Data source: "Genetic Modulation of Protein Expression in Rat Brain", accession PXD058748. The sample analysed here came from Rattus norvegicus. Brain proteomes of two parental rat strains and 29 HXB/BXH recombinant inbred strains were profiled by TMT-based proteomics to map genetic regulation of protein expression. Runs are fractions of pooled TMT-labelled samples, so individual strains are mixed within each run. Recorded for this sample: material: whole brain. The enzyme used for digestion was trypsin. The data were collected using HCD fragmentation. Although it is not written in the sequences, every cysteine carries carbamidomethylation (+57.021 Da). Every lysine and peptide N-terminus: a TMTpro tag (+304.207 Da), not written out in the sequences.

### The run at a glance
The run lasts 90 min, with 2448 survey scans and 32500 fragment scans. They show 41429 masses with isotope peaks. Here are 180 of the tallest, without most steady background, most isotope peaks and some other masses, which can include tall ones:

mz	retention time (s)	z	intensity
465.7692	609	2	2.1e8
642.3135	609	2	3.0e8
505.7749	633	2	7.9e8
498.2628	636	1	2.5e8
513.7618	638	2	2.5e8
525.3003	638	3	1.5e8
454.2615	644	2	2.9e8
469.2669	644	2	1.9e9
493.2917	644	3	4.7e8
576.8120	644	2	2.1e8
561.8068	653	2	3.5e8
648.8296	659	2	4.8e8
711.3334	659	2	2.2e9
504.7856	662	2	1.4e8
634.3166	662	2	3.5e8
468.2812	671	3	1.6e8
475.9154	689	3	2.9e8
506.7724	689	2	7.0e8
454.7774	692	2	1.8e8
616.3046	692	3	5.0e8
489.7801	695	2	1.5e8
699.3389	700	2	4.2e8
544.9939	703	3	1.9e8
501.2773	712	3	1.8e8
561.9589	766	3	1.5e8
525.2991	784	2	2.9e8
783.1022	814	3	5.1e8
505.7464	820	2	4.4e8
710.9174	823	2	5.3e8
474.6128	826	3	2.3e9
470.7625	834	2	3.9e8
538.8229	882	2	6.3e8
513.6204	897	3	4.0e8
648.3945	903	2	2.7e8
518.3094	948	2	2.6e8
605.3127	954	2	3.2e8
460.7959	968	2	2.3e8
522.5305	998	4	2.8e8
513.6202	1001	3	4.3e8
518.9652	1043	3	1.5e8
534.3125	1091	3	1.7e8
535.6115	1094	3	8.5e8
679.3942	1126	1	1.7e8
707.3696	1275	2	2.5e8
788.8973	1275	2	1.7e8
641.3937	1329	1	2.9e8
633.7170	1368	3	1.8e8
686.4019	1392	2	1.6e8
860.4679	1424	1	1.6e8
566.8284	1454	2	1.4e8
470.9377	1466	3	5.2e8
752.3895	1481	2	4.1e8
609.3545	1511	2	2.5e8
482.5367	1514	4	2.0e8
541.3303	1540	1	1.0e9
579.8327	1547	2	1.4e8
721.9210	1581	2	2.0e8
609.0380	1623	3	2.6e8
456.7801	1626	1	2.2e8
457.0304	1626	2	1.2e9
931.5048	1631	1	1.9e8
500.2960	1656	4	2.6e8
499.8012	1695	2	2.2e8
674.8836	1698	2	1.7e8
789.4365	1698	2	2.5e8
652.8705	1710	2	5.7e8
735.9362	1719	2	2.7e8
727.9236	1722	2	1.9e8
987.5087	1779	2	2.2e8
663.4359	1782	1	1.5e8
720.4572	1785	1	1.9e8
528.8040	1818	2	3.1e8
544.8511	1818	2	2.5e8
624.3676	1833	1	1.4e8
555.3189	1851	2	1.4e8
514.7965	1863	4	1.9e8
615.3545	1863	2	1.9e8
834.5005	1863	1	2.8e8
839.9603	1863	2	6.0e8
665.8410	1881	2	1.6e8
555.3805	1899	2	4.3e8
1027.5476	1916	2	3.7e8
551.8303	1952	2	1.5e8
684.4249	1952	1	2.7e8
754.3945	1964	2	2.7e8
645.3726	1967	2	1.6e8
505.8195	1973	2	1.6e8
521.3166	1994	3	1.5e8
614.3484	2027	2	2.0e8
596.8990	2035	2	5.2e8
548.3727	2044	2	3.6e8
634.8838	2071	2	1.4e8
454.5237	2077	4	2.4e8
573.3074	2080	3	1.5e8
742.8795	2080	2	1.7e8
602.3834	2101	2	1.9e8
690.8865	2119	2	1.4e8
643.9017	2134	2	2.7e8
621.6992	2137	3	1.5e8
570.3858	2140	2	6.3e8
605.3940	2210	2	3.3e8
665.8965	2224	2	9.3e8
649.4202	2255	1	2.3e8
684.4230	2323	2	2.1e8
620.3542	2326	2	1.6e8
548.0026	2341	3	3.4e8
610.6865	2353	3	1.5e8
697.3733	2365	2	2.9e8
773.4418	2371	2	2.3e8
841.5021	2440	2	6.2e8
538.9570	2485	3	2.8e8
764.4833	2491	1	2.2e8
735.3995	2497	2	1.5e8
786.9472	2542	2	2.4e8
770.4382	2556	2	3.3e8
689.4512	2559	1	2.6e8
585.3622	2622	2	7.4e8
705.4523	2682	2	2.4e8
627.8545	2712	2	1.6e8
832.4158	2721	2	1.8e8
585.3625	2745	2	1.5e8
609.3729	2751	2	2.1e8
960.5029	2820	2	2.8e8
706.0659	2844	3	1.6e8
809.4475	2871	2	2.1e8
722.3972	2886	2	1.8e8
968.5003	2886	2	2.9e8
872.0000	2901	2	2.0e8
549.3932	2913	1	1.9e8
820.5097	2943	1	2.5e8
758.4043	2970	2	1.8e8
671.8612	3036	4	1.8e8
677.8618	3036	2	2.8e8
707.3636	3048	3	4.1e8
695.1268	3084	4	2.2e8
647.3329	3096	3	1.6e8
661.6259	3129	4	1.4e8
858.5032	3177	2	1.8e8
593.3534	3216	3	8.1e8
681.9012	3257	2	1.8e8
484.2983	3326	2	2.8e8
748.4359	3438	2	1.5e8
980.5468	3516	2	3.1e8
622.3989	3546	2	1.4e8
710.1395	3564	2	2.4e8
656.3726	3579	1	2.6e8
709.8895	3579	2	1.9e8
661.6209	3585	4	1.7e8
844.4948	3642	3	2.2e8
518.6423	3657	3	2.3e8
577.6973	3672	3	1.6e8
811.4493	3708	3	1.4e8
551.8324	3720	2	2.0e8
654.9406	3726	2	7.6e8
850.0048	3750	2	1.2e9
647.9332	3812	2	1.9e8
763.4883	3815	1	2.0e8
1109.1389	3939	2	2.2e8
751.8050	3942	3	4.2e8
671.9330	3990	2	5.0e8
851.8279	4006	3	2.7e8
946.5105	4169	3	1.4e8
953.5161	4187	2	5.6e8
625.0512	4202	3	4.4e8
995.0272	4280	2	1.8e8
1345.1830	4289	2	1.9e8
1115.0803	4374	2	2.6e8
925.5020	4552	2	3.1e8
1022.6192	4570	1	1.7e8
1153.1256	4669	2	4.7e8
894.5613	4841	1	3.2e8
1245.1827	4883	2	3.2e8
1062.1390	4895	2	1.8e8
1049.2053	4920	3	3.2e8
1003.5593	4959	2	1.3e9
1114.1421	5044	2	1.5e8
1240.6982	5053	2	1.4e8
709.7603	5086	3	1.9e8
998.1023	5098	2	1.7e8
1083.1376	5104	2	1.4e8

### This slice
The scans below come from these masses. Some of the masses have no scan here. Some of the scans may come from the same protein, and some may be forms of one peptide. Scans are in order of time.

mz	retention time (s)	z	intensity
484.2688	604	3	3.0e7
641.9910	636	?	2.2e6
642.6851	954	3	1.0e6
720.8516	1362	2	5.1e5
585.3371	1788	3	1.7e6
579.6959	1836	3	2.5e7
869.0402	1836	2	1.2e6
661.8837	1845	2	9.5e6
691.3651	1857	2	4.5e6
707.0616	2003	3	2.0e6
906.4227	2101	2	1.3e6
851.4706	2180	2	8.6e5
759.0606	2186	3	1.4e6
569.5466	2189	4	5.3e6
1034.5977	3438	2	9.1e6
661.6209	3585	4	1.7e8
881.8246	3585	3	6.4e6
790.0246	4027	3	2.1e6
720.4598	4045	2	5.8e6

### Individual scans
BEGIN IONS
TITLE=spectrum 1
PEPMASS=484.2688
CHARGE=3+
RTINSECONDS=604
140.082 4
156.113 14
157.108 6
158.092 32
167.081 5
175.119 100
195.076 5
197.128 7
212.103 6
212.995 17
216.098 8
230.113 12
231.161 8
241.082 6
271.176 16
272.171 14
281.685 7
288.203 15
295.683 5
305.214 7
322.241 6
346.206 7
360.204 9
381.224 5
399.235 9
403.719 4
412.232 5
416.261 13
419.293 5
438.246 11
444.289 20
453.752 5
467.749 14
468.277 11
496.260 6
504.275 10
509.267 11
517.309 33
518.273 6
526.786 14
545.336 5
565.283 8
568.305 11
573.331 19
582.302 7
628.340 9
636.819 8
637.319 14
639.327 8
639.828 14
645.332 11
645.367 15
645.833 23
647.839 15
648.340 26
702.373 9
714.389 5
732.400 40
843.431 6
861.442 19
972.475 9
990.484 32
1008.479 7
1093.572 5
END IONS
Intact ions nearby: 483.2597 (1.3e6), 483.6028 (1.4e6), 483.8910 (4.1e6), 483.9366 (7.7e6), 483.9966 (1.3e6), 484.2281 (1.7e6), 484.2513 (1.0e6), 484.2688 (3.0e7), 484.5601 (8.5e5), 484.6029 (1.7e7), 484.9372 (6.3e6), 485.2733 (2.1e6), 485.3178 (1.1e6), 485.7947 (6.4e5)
Putative peptide: REESQTQIR
Chance of being right: 0.99
Ions assigned: y1-H2O (157.11) | y1-NH3 (158.09) | y1 (175.12) | int(QT-H2O) (212.10) | int(SQ) (216.10) | int(QT) (230.11) | b1++ (231.16) | y2-NH3 (271.18) | y2 (288.20) | b2++ (295.68) | cleaved tag (305.21) | b3++ (360.20) | y3-NH3 (399.24) | b4++ (403.72) | y3 (416.26) | b5++ (467.75) | b6-H2O++ (509.27) | y4 (517.31) | b6++ (518.27) | b2-NH3 (573.33) | b7++ (582.30) | y5-NH3 (628.34) | y5 (645.37) | b3-NH3 (702.37) | y6-H2O (714.39) | y6 (732.40) | y7-H2O (843.43) | y7 (861.44) | y8-H2O (972.48) | y8 (990.48)

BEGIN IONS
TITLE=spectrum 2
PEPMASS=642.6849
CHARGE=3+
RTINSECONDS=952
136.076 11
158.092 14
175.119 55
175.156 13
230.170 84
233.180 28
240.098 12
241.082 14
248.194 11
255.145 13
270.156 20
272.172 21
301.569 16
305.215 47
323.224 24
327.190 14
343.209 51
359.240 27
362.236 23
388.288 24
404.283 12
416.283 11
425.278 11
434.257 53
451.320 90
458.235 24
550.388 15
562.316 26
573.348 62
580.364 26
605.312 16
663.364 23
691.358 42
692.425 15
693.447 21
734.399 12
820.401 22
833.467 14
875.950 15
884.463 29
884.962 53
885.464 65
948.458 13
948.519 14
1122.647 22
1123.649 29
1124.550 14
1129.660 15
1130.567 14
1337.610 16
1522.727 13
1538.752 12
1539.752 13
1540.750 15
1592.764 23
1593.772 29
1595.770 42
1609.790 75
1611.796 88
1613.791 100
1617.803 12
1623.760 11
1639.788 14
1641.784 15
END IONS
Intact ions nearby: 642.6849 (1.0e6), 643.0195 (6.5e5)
Putative peptide: EQEEQERLEK
Chance of being right: 0.99
Ions assigned: cleaved tag (305.22) | y4++ (425.28) | b1 (434.26) | y1 (451.32) | b2 (562.32) | y2 (580.36) | a3 (663.36) | b3 (691.36) | y3 (693.45) | b4 (820.40) | b5 (948.46)

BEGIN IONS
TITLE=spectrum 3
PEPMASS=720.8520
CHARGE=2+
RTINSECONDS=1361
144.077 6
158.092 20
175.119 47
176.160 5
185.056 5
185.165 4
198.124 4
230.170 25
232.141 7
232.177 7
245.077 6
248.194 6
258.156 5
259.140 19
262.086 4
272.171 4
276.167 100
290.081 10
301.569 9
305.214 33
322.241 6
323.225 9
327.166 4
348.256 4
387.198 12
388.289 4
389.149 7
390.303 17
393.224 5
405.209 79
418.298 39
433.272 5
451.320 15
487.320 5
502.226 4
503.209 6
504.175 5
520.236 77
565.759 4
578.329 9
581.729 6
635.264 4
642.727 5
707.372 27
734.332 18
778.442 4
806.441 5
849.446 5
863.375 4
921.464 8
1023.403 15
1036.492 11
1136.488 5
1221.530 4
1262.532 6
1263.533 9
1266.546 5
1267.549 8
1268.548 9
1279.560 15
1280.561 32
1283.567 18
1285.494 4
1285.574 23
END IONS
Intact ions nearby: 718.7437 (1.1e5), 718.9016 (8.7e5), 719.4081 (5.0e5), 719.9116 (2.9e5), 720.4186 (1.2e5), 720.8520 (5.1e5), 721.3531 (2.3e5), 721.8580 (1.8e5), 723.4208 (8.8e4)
Putative peptide: ICEVDDETR
Chance of being right: 0.99
Ions assigned: y1-NH3 (158.09) | y1 (175.12) | int(DE) (245.08) | y2-H2O (258.16) | y2-NH3 (259.14) | int(CE-CO) (262.09) | y2 (276.17) | int(CE) (290.08) | cleaved tag (305.21) | y3-H2O (387.20) | int(CEV) (389.15) | a1 (390.30) | y3 (405.21) | b1 (418.30) | y4-H2O (502.23) | y4-NH3 (503.21) | int(CEVD) (504.18) | y4 (520.24) | b2 (578.33) | y5 (635.26) | b3 (707.37) | y6 (734.33) | a4 (778.44) | b4 (806.44) | y7 (863.38) | b5 (921.46) | y8 (1023.40) | b6 (1036.49)

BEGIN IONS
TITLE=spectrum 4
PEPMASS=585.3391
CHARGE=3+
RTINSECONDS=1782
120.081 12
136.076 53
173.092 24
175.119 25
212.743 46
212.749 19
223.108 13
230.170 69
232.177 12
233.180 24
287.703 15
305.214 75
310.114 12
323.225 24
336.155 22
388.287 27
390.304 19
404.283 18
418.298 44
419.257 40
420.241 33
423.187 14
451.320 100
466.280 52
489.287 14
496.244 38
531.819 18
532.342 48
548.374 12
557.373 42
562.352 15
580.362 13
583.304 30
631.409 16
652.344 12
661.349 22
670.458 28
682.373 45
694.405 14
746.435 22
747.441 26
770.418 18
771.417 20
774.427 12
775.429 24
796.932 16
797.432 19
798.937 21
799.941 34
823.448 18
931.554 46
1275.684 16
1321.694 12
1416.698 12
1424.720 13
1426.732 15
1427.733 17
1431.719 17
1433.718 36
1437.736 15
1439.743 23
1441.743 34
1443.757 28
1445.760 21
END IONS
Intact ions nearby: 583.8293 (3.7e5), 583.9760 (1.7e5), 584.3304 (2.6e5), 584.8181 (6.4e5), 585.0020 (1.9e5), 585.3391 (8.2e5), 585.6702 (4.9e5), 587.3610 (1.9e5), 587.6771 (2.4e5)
Putative peptide: LRLEDENEK
Chance of being right: 0.99
Ions assigned: b2++ (287.70) | cleaved tag (305.21) | a1 (390.30) | b1 (418.30) | y1 (451.32) | b5++ (466.28) | b2-NH3 (557.37) | y2-H2O (562.35) | y2 (580.36) | b8++ (652.34) | b3-NH3 (670.46) | y3 (694.41) | y4 (823.45) | b5 (931.55)

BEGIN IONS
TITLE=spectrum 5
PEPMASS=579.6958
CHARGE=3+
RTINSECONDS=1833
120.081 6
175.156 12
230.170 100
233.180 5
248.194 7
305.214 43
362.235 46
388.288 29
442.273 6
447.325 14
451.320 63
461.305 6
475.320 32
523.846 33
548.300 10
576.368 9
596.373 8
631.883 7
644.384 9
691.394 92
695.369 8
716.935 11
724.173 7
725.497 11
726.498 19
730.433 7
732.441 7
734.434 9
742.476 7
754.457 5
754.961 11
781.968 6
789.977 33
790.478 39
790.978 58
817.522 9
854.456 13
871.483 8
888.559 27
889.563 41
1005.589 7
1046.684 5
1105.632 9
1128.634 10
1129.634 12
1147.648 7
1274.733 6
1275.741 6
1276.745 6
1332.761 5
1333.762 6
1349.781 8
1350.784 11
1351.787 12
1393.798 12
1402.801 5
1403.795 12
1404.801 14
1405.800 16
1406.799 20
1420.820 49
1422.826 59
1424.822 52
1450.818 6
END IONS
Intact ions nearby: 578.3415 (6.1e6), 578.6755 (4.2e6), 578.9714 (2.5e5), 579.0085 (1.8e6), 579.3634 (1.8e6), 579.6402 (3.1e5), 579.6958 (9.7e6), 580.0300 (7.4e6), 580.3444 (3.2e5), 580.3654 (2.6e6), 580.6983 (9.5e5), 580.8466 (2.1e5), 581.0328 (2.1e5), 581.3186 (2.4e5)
Putative peptide: GITDYKK
Chance of being right: 0.99
Ions assigned: cleaved tag (305.21) | b1 (362.24) | a2 (447.33) | y1 (451.32) | b2 (475.32) | y3++ (523.85) | b3 (576.37) | y5++ (631.88) | b4 (691.39) | b5 (854.46) | y3 (1046.68)

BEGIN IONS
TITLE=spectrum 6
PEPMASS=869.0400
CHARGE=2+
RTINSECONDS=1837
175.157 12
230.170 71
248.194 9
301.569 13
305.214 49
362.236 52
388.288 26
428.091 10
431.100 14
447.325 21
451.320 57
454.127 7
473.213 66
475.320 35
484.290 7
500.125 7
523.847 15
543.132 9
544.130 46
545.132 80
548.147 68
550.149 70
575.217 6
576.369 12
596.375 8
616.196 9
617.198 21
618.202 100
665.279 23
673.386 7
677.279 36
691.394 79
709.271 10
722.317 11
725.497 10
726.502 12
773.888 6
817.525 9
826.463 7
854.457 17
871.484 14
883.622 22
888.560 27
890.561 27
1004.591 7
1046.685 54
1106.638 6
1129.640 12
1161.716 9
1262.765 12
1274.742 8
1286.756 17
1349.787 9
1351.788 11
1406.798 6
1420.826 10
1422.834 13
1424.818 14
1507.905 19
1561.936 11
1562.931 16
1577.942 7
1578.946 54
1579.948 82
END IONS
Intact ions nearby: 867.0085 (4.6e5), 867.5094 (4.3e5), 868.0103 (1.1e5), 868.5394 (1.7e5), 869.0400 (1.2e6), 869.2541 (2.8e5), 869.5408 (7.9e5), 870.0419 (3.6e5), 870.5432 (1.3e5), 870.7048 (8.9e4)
Same neutral mass as scan 5, in a different charge state and at about the same time. The peaks in common include that scan's b1, b2, b3, b4, b5, y1 and y3.
Putative peptide: GITDYKK
Chance of being right: 0.99
Ions assigned: cleaved tag (305.21) | b1 (362.24) | a2 (447.33) | y1 (451.32) | b2 (475.32) | b3 (576.37) | b4-H2O (673.39) | b4 (691.39) | a5 (826.46) | b5 (854.46) | y2 (883.62) | y3 (1046.69) | y4 (1161.72) | y5 (1262.77) | b6 (1286.76)

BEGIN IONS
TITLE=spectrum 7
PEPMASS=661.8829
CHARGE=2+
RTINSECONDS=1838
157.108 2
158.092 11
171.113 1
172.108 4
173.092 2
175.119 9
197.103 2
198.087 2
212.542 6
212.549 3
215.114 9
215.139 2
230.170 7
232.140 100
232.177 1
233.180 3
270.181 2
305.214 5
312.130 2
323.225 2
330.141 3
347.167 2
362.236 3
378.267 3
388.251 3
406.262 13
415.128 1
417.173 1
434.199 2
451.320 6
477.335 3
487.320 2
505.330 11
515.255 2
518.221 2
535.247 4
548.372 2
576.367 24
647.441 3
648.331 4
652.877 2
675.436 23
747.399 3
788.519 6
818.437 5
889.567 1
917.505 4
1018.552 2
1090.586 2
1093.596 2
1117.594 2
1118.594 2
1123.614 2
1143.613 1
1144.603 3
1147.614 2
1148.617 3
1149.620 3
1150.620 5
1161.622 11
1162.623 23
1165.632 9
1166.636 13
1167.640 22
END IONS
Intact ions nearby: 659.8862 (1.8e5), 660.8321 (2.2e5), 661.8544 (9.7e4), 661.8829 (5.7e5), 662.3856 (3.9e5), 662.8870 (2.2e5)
Putative peptide: TVAVITSDGR
Chance of being right: 0.99
Ions assigned: y1-H2O (157.11) | y1-NH3 (158.09) | int(VA) (171.11) | y1 (175.12) | y2-NH3 (215.11) | int(IT) (215.14) | y2 (232.14) | int(VAV) (270.18) | cleaved tag (305.21) | y3-NH3 (330.14) | y3 (347.17) | a1 (378.27) | b1 (406.26) | y4-NH3 (417.17) | y4 (434.20) | a2 (477.34) | b2-H2O (487.32) | b2 (505.33) | y5-NH3 (518.22) | y5 (535.25) | a3 (548.37) | b3 (576.37) | a4 (647.44) | y6 (648.33) | parent-H2O++ (652.88) | b4 (675.44) | y7 (747.40) | b5 (788.52) | y8 (818.44) | b6 (889.57) | y9 (917.51)

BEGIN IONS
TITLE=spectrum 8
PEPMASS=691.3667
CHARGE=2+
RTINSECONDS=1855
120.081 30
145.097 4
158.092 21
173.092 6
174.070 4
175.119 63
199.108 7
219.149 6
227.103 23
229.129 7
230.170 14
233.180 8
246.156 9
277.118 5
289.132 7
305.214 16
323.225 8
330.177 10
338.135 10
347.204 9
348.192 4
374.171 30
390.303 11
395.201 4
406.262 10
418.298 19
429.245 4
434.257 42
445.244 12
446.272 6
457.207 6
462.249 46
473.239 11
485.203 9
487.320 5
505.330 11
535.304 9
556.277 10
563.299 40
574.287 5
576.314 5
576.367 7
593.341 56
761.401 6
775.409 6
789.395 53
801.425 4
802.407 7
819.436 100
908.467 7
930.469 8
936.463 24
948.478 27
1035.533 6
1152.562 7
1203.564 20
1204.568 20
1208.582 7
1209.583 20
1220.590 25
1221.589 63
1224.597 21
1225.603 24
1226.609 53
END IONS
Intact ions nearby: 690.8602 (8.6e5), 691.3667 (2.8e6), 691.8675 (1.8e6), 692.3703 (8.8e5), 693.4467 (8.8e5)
Putative peptide: EEPEFVTAR
Chance of being right: 0.99
Ions assigned: imm F (120.08) | int(TA-CO) (145.10) | y1-NH3 (158.09) | int(TA) (173.09) | y1 (175.12) | int(EP-CO) (199.11) | int(EP) (227.10) | y2-NH3 (229.13) | y2 (246.16) | int(EF) (277.12) | cleaved tag (305.21) | y3-NH3 (330.18) | y3 (347.20) | int(FVT) (348.19) | int(PEF) (374.17) | a1 (406.26) | y4-NH3 (429.25) | b1 (434.26) | y4 (446.27) | int(PEFV) (473.24) | a2 (535.30) | b2 (563.30) | int(PEFVT) (574.29) | y5-NH3 (576.31) | y5 (593.34) | a4 (761.40) | b4 (789.40) | y7-H2O (801.43) | y7-NH3 (802.41) | y7 (819.44) | a5 (908.47) | y8-H2O (930.47) | b5 (936.46) | y8 (948.48) | b6 (1035.53)

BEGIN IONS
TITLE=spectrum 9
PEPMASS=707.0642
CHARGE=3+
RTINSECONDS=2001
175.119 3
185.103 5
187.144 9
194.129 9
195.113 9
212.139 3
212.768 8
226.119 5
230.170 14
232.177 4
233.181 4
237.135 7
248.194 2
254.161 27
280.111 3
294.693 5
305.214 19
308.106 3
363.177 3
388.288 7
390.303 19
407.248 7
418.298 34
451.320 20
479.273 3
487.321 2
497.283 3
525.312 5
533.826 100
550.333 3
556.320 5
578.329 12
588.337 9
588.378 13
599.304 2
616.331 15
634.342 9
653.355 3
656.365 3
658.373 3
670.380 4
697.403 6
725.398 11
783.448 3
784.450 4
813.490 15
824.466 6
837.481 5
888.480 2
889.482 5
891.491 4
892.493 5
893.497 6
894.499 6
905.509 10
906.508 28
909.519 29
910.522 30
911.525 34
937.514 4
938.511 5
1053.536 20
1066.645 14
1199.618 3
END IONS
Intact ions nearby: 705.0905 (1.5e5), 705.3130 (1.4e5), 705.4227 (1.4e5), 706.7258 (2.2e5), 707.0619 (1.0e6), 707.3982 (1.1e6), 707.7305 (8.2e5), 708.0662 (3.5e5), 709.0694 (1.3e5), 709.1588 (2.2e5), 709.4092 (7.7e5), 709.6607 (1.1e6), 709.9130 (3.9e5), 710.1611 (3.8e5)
Putative peptide: ICFVNDPRPQHK
Chance of being right: 0.99
Ions assigned: int(PQ) (226.12) | int(PR) (254.16) | int(CF-CO) (280.11) | y2++ (294.69) | cleaved tag (305.21) | int(CF) (308.11) | int(PQH) (363.18) | a1 (390.30) | y4++ (407.25) | b1 (418.30) | y1 (451.32) | int(PRPQ) (479.27) | y6-NH3++ (525.31) | y6++ (533.83) | a2 (550.33) | b2 (578.33) | y2 (588.38) | int(PRPQH) (616.33) | a3 (697.40) | b3 (725.40) | y4 (813.49) | b4 (824.47) | b5 (938.51) | b6 (1053.54) | y6 (1066.65)

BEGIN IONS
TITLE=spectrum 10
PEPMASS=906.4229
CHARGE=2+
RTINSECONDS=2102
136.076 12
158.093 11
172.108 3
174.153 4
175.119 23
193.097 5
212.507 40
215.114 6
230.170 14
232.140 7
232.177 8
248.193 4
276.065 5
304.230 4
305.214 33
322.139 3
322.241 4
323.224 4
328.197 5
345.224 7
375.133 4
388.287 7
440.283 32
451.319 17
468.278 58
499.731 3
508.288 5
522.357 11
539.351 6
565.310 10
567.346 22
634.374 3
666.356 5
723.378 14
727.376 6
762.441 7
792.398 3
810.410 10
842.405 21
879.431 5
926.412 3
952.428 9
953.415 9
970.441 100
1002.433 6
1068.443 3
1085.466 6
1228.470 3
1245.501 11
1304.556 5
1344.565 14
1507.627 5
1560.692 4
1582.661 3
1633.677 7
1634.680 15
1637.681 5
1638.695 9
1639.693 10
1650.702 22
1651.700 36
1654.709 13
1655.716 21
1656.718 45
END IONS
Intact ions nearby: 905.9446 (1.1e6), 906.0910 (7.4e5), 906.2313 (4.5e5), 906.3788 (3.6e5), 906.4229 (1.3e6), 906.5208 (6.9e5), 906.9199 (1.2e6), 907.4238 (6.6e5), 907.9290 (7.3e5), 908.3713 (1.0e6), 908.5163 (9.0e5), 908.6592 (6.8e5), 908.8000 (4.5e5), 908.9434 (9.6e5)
Putative peptide: YVCDCSGTGYLGR
Chance of being right: 0.99
Ions assigned: imm Y (136.08) | y1-NH3 (158.09) | y1 (175.12) | y2-NH3 (215.11) | y2 (232.14) | int(CD) (276.07) | cleaved tag (305.21) | int(TGY) (322.14) | y3-NH3 (328.20) | y3 (345.22) | int(VCD) (375.13) | a1 (440.28) | b1 (468.28) | y4 (508.29) | a2 (539.35) | y5 (565.31) | b2 (567.35) | y6 (666.36) | y7 (723.38) | b3 (727.38) | y8-H2O (792.40) | y8 (810.41) | b4 (842.41) | y9-H2O (952.43) | y9-NH3 (953.42) | y9 (970.44) | b5 (1002.43) | y10-NH3 (1068.44) | y10 (1085.47) | y11-NH3 (1228.47) | y11 (1245.50) | b9 (1304.56) | y12 (1344.57)

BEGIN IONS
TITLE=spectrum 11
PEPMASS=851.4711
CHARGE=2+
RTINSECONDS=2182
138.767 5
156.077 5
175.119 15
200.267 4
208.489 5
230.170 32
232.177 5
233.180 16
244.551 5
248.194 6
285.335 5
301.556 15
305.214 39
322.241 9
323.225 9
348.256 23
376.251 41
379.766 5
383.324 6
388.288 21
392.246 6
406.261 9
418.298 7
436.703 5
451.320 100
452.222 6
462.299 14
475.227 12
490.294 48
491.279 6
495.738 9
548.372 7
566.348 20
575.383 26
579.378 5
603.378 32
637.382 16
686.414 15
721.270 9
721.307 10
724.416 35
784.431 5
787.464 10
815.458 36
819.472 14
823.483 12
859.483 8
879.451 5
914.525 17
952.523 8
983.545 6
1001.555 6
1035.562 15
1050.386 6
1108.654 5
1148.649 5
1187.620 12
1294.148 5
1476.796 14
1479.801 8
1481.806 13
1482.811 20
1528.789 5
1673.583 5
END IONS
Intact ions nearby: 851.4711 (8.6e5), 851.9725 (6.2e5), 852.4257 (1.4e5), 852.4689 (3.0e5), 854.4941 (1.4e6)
Putative peptide: ANLM(ox)EVSADK
Chance of being right: 0.99
Ions assigned: cleaved tag (305.21) | a1 (348.26) | b1 (376.25) | y1 (451.32) | a2 (462.30) | b2 (490.29) | y2 (566.35) | a3 (575.38) | b3 (603.38) | y3 (637.38) | b4-CH4SO (686.41) | y4 (724.42) | b5-CH4SO (815.46) | parent-CH4SO++ (819.47) | y5 (823.48) | b5 (879.45) | b6-CH4SO (914.53) | y6 (952.52) | b7-CH4SO (1001.56) | y7-CH4SO (1035.56) | y8-CH4SO (1148.65) | b9-CH4SO (1187.62)

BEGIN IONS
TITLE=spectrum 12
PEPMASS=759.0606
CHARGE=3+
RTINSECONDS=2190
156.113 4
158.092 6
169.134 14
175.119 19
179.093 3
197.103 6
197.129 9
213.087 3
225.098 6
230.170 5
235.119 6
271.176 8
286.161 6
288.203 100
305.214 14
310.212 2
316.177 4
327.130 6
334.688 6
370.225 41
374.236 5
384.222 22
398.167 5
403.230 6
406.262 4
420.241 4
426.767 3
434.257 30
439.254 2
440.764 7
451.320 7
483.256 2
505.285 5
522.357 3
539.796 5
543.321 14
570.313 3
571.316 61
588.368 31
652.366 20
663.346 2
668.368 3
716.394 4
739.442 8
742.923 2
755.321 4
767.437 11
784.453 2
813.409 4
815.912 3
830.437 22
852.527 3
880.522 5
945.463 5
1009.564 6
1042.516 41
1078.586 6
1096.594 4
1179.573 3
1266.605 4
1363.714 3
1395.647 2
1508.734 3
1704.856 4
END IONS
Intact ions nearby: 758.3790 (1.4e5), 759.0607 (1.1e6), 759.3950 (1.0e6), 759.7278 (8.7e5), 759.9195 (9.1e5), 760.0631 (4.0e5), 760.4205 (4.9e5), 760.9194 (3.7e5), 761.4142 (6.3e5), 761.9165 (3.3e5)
Putative peptide: EHPVIESHPDNALEDLR
Chance of being right: 0.99
Ions assigned: y1-NH3 (158.09) | int(PV-CO) (169.13) | y1 (175.12) | int(SH-CO) (197.10) | int(PV) (197.13) | int(PD) (213.09) | int(SH) (225.10) | int(HP) (235.12) | y2-NH3 (271.18) | b2++ (286.16) | y2 (288.20) | cleaved tag (305.21) | int(PVI) (310.21) | int(PDN) (327.13) | b3++ (334.69) | b4++ (384.22) | int(PDNA) (398.17) | y3 (403.23) | a1 (406.26) | b1 (434.26) | int(PVIE) (439.25) | b5++ (440.76) | b6++ (505.29) | b7-H2O++ (539.80) | a2 (543.32) | b2 (571.32) | int(PVIESH) (663.35) | b3 (668.37) | y6 (716.39) | a4 (739.44) | b4 (767.44) | y7-NH3 (813.41) | b12++ (815.91) | y7 (830.44) | a5 (852.53) | b5 (880.52) | y8 (945.46) | b6 (1009.56) | y9 (1042.52) | b7-H2O (1078.59) | b7 (1096.59) | y10 (1179.57) | y11 (1266.61) | y12 (1395.65) | y13 (1508.73) | y15 (1704.86)

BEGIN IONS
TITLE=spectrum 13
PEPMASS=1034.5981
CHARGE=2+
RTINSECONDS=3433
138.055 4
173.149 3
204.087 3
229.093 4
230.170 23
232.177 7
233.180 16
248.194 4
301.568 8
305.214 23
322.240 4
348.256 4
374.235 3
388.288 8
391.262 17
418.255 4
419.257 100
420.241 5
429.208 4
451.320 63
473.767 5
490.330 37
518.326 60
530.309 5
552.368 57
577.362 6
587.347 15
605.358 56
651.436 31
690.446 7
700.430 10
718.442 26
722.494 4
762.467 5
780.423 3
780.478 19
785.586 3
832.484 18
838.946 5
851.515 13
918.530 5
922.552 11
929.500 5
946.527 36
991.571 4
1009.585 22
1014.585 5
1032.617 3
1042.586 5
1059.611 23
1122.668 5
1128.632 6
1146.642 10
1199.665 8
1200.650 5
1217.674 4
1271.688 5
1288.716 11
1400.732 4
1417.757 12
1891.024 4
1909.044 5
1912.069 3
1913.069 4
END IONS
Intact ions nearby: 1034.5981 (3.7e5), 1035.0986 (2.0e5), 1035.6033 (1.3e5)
Putative peptide: NVSLNNLSAAEVTK
Chance of being right: 0.99
Ions assigned: int(NN) (229.09) | cleaved tag (305.21) | a1 (391.26) | b1 (419.26) | int(SLNN) (429.21) | y1 (451.32) | a2 (490.33) | b2 (518.33) | y2 (552.37) | a3 (577.36) | b3-H2O (587.35) | b3 (605.36) | y3 (651.44) | a4 (690.45) | b4-H2O (700.43) | b4 (718.44) | y4-H2O (762.47) | y4 (780.48) | b5 (832.48) | y5 (851.52) | a6 (918.53) | y6 (922.55) | b6-NH3 (929.50) | b6 (946.53) | y7-H2O (991.57) | y7 (1009.59) | b7-NH3 (1042.59) | b7 (1059.61) | y8 (1122.67) | b8-H2O (1128.63) | b8 (1146.64) | b9-H2O (1199.67) | b9-NH3 (1200.65) | b9 (1217.67) | b10-NH3 (1271.69) | b10 (1288.72) | b11-NH3 (1400.73) | b11 (1417.76)

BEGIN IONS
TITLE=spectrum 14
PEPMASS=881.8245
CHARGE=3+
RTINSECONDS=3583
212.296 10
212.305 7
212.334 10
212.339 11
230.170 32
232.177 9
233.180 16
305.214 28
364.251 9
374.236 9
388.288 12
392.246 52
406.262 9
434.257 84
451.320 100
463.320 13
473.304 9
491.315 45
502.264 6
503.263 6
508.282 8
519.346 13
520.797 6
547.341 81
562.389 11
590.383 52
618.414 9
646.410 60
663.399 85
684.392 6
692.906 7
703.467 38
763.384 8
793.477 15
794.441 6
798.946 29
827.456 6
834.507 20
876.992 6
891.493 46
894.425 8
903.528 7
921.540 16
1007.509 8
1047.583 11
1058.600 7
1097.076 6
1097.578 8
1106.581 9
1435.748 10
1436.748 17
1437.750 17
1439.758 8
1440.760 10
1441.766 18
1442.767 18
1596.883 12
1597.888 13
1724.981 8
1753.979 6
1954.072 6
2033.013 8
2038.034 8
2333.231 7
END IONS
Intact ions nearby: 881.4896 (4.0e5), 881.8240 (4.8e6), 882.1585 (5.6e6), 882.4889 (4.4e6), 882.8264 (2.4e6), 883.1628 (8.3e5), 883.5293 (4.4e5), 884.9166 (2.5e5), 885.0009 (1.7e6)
Putative peptide: SVVLMSHLGRPDGVPMPDK
Chance of being right: 0.99
Ions assigned: cleaved tag (305.21) | a1 (364.25) | b1 (392.25) | y1 (451.32) | a2 (463.32) | b2-H2O (473.30) | b2 (491.32) | b7-H2O++ (520.80) | a3 (562.39) | b3 (590.38) | y3 (663.40) | b10-NH3++ (684.39) | b10++ (692.91) | b4 (703.47) | y4 (794.44) | b12++ (798.95) | b13++ (827.46) | b5 (834.51) | b14++ (876.99) | y5 (891.49) | b6-H2O (903.53) | b6 (921.54) | y7 (1047.58) | b7 (1058.60) | b18++ (1097.08) | b18++ iso1 (1097.58) | b12 (1596.88) | b12 iso1 (1597.89)

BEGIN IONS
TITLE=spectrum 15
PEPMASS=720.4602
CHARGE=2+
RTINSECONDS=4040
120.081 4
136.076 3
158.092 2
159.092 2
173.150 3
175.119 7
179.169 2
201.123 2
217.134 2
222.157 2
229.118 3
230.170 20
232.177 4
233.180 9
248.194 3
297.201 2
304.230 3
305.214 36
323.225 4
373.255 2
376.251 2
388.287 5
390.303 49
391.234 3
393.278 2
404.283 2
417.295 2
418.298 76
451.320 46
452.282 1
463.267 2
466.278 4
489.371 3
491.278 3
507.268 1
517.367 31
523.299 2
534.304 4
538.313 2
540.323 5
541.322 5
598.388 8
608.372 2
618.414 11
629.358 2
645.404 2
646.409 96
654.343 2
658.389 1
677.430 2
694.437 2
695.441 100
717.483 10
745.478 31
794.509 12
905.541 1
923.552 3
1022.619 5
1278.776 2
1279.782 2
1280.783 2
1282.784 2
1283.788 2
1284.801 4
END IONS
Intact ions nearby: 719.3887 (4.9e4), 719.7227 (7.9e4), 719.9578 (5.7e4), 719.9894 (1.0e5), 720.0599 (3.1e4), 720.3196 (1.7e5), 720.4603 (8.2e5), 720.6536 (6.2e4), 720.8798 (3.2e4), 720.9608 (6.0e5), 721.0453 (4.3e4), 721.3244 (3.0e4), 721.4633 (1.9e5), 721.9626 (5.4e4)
Putative peptide: IVEVPFK
Chance of being right: 0.99
Ions assigned: imm F (120.08) | int(VE-CO) (201.12) | int(VE) (229.12) | cleaved tag (305.21) | a1 (390.30) | b1 (418.30) | y1 (451.32) | a2 (489.37) | b2 (517.37) | y2 (598.39) | a3 (618.41) | b3 (646.41) | y3-H2O (677.43) | y3 (695.44) | a4 (717.48) | b4 (745.48) | y4 (794.51) | y5-H2O (905.54) | y5 (923.55) | y6 (1022.62)

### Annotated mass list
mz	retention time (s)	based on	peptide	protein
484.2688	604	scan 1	REESQTQIR	Ppfia3
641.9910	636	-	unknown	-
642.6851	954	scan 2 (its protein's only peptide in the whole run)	EQEEQERLEK	Map7d2 (rests on one peptide)
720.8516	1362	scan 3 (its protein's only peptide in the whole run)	ICEVDDETR	Samhd1 (rests on one peptide)
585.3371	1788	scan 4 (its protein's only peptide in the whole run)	LRLEDENEK	Adcy1 (rests on one peptide)
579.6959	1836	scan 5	GITDYKK	Cacna2d1
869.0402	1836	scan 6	GITDYKK	Cacna2d1
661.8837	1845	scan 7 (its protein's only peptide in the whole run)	TVAVITSDGR	Lsm8 (rests on one peptide)
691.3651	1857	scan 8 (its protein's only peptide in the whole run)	EEPEFVTAR	Igsf9b (rests on one peptide)
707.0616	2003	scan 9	ICFVNDPRPQHK	Blmh
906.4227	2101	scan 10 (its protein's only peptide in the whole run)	YVCDCSGTGYLGR	Nrxn1 (rests on one peptide)
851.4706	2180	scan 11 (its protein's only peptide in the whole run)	ANLM(ox)EVSADK	Ssb (rests on one peptide)
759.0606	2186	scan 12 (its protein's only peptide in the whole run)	EHPVIESHPDNALEDLR	Nae1 (rests on one peptide)
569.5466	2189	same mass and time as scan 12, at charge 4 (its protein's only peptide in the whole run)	EHPVIESHPDNALEDLR	Nae1 (rests on one peptide)
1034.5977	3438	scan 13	NVSLNNLSAAEVTK	Ndufa2
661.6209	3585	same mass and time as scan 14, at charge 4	SVVLMSHLGRPDGVPMPDK	Pgk1
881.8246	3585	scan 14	SVVLMSHLGRPDGVPMPDK	Pgk1
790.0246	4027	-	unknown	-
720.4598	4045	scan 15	IVEVPFK	Gmpr2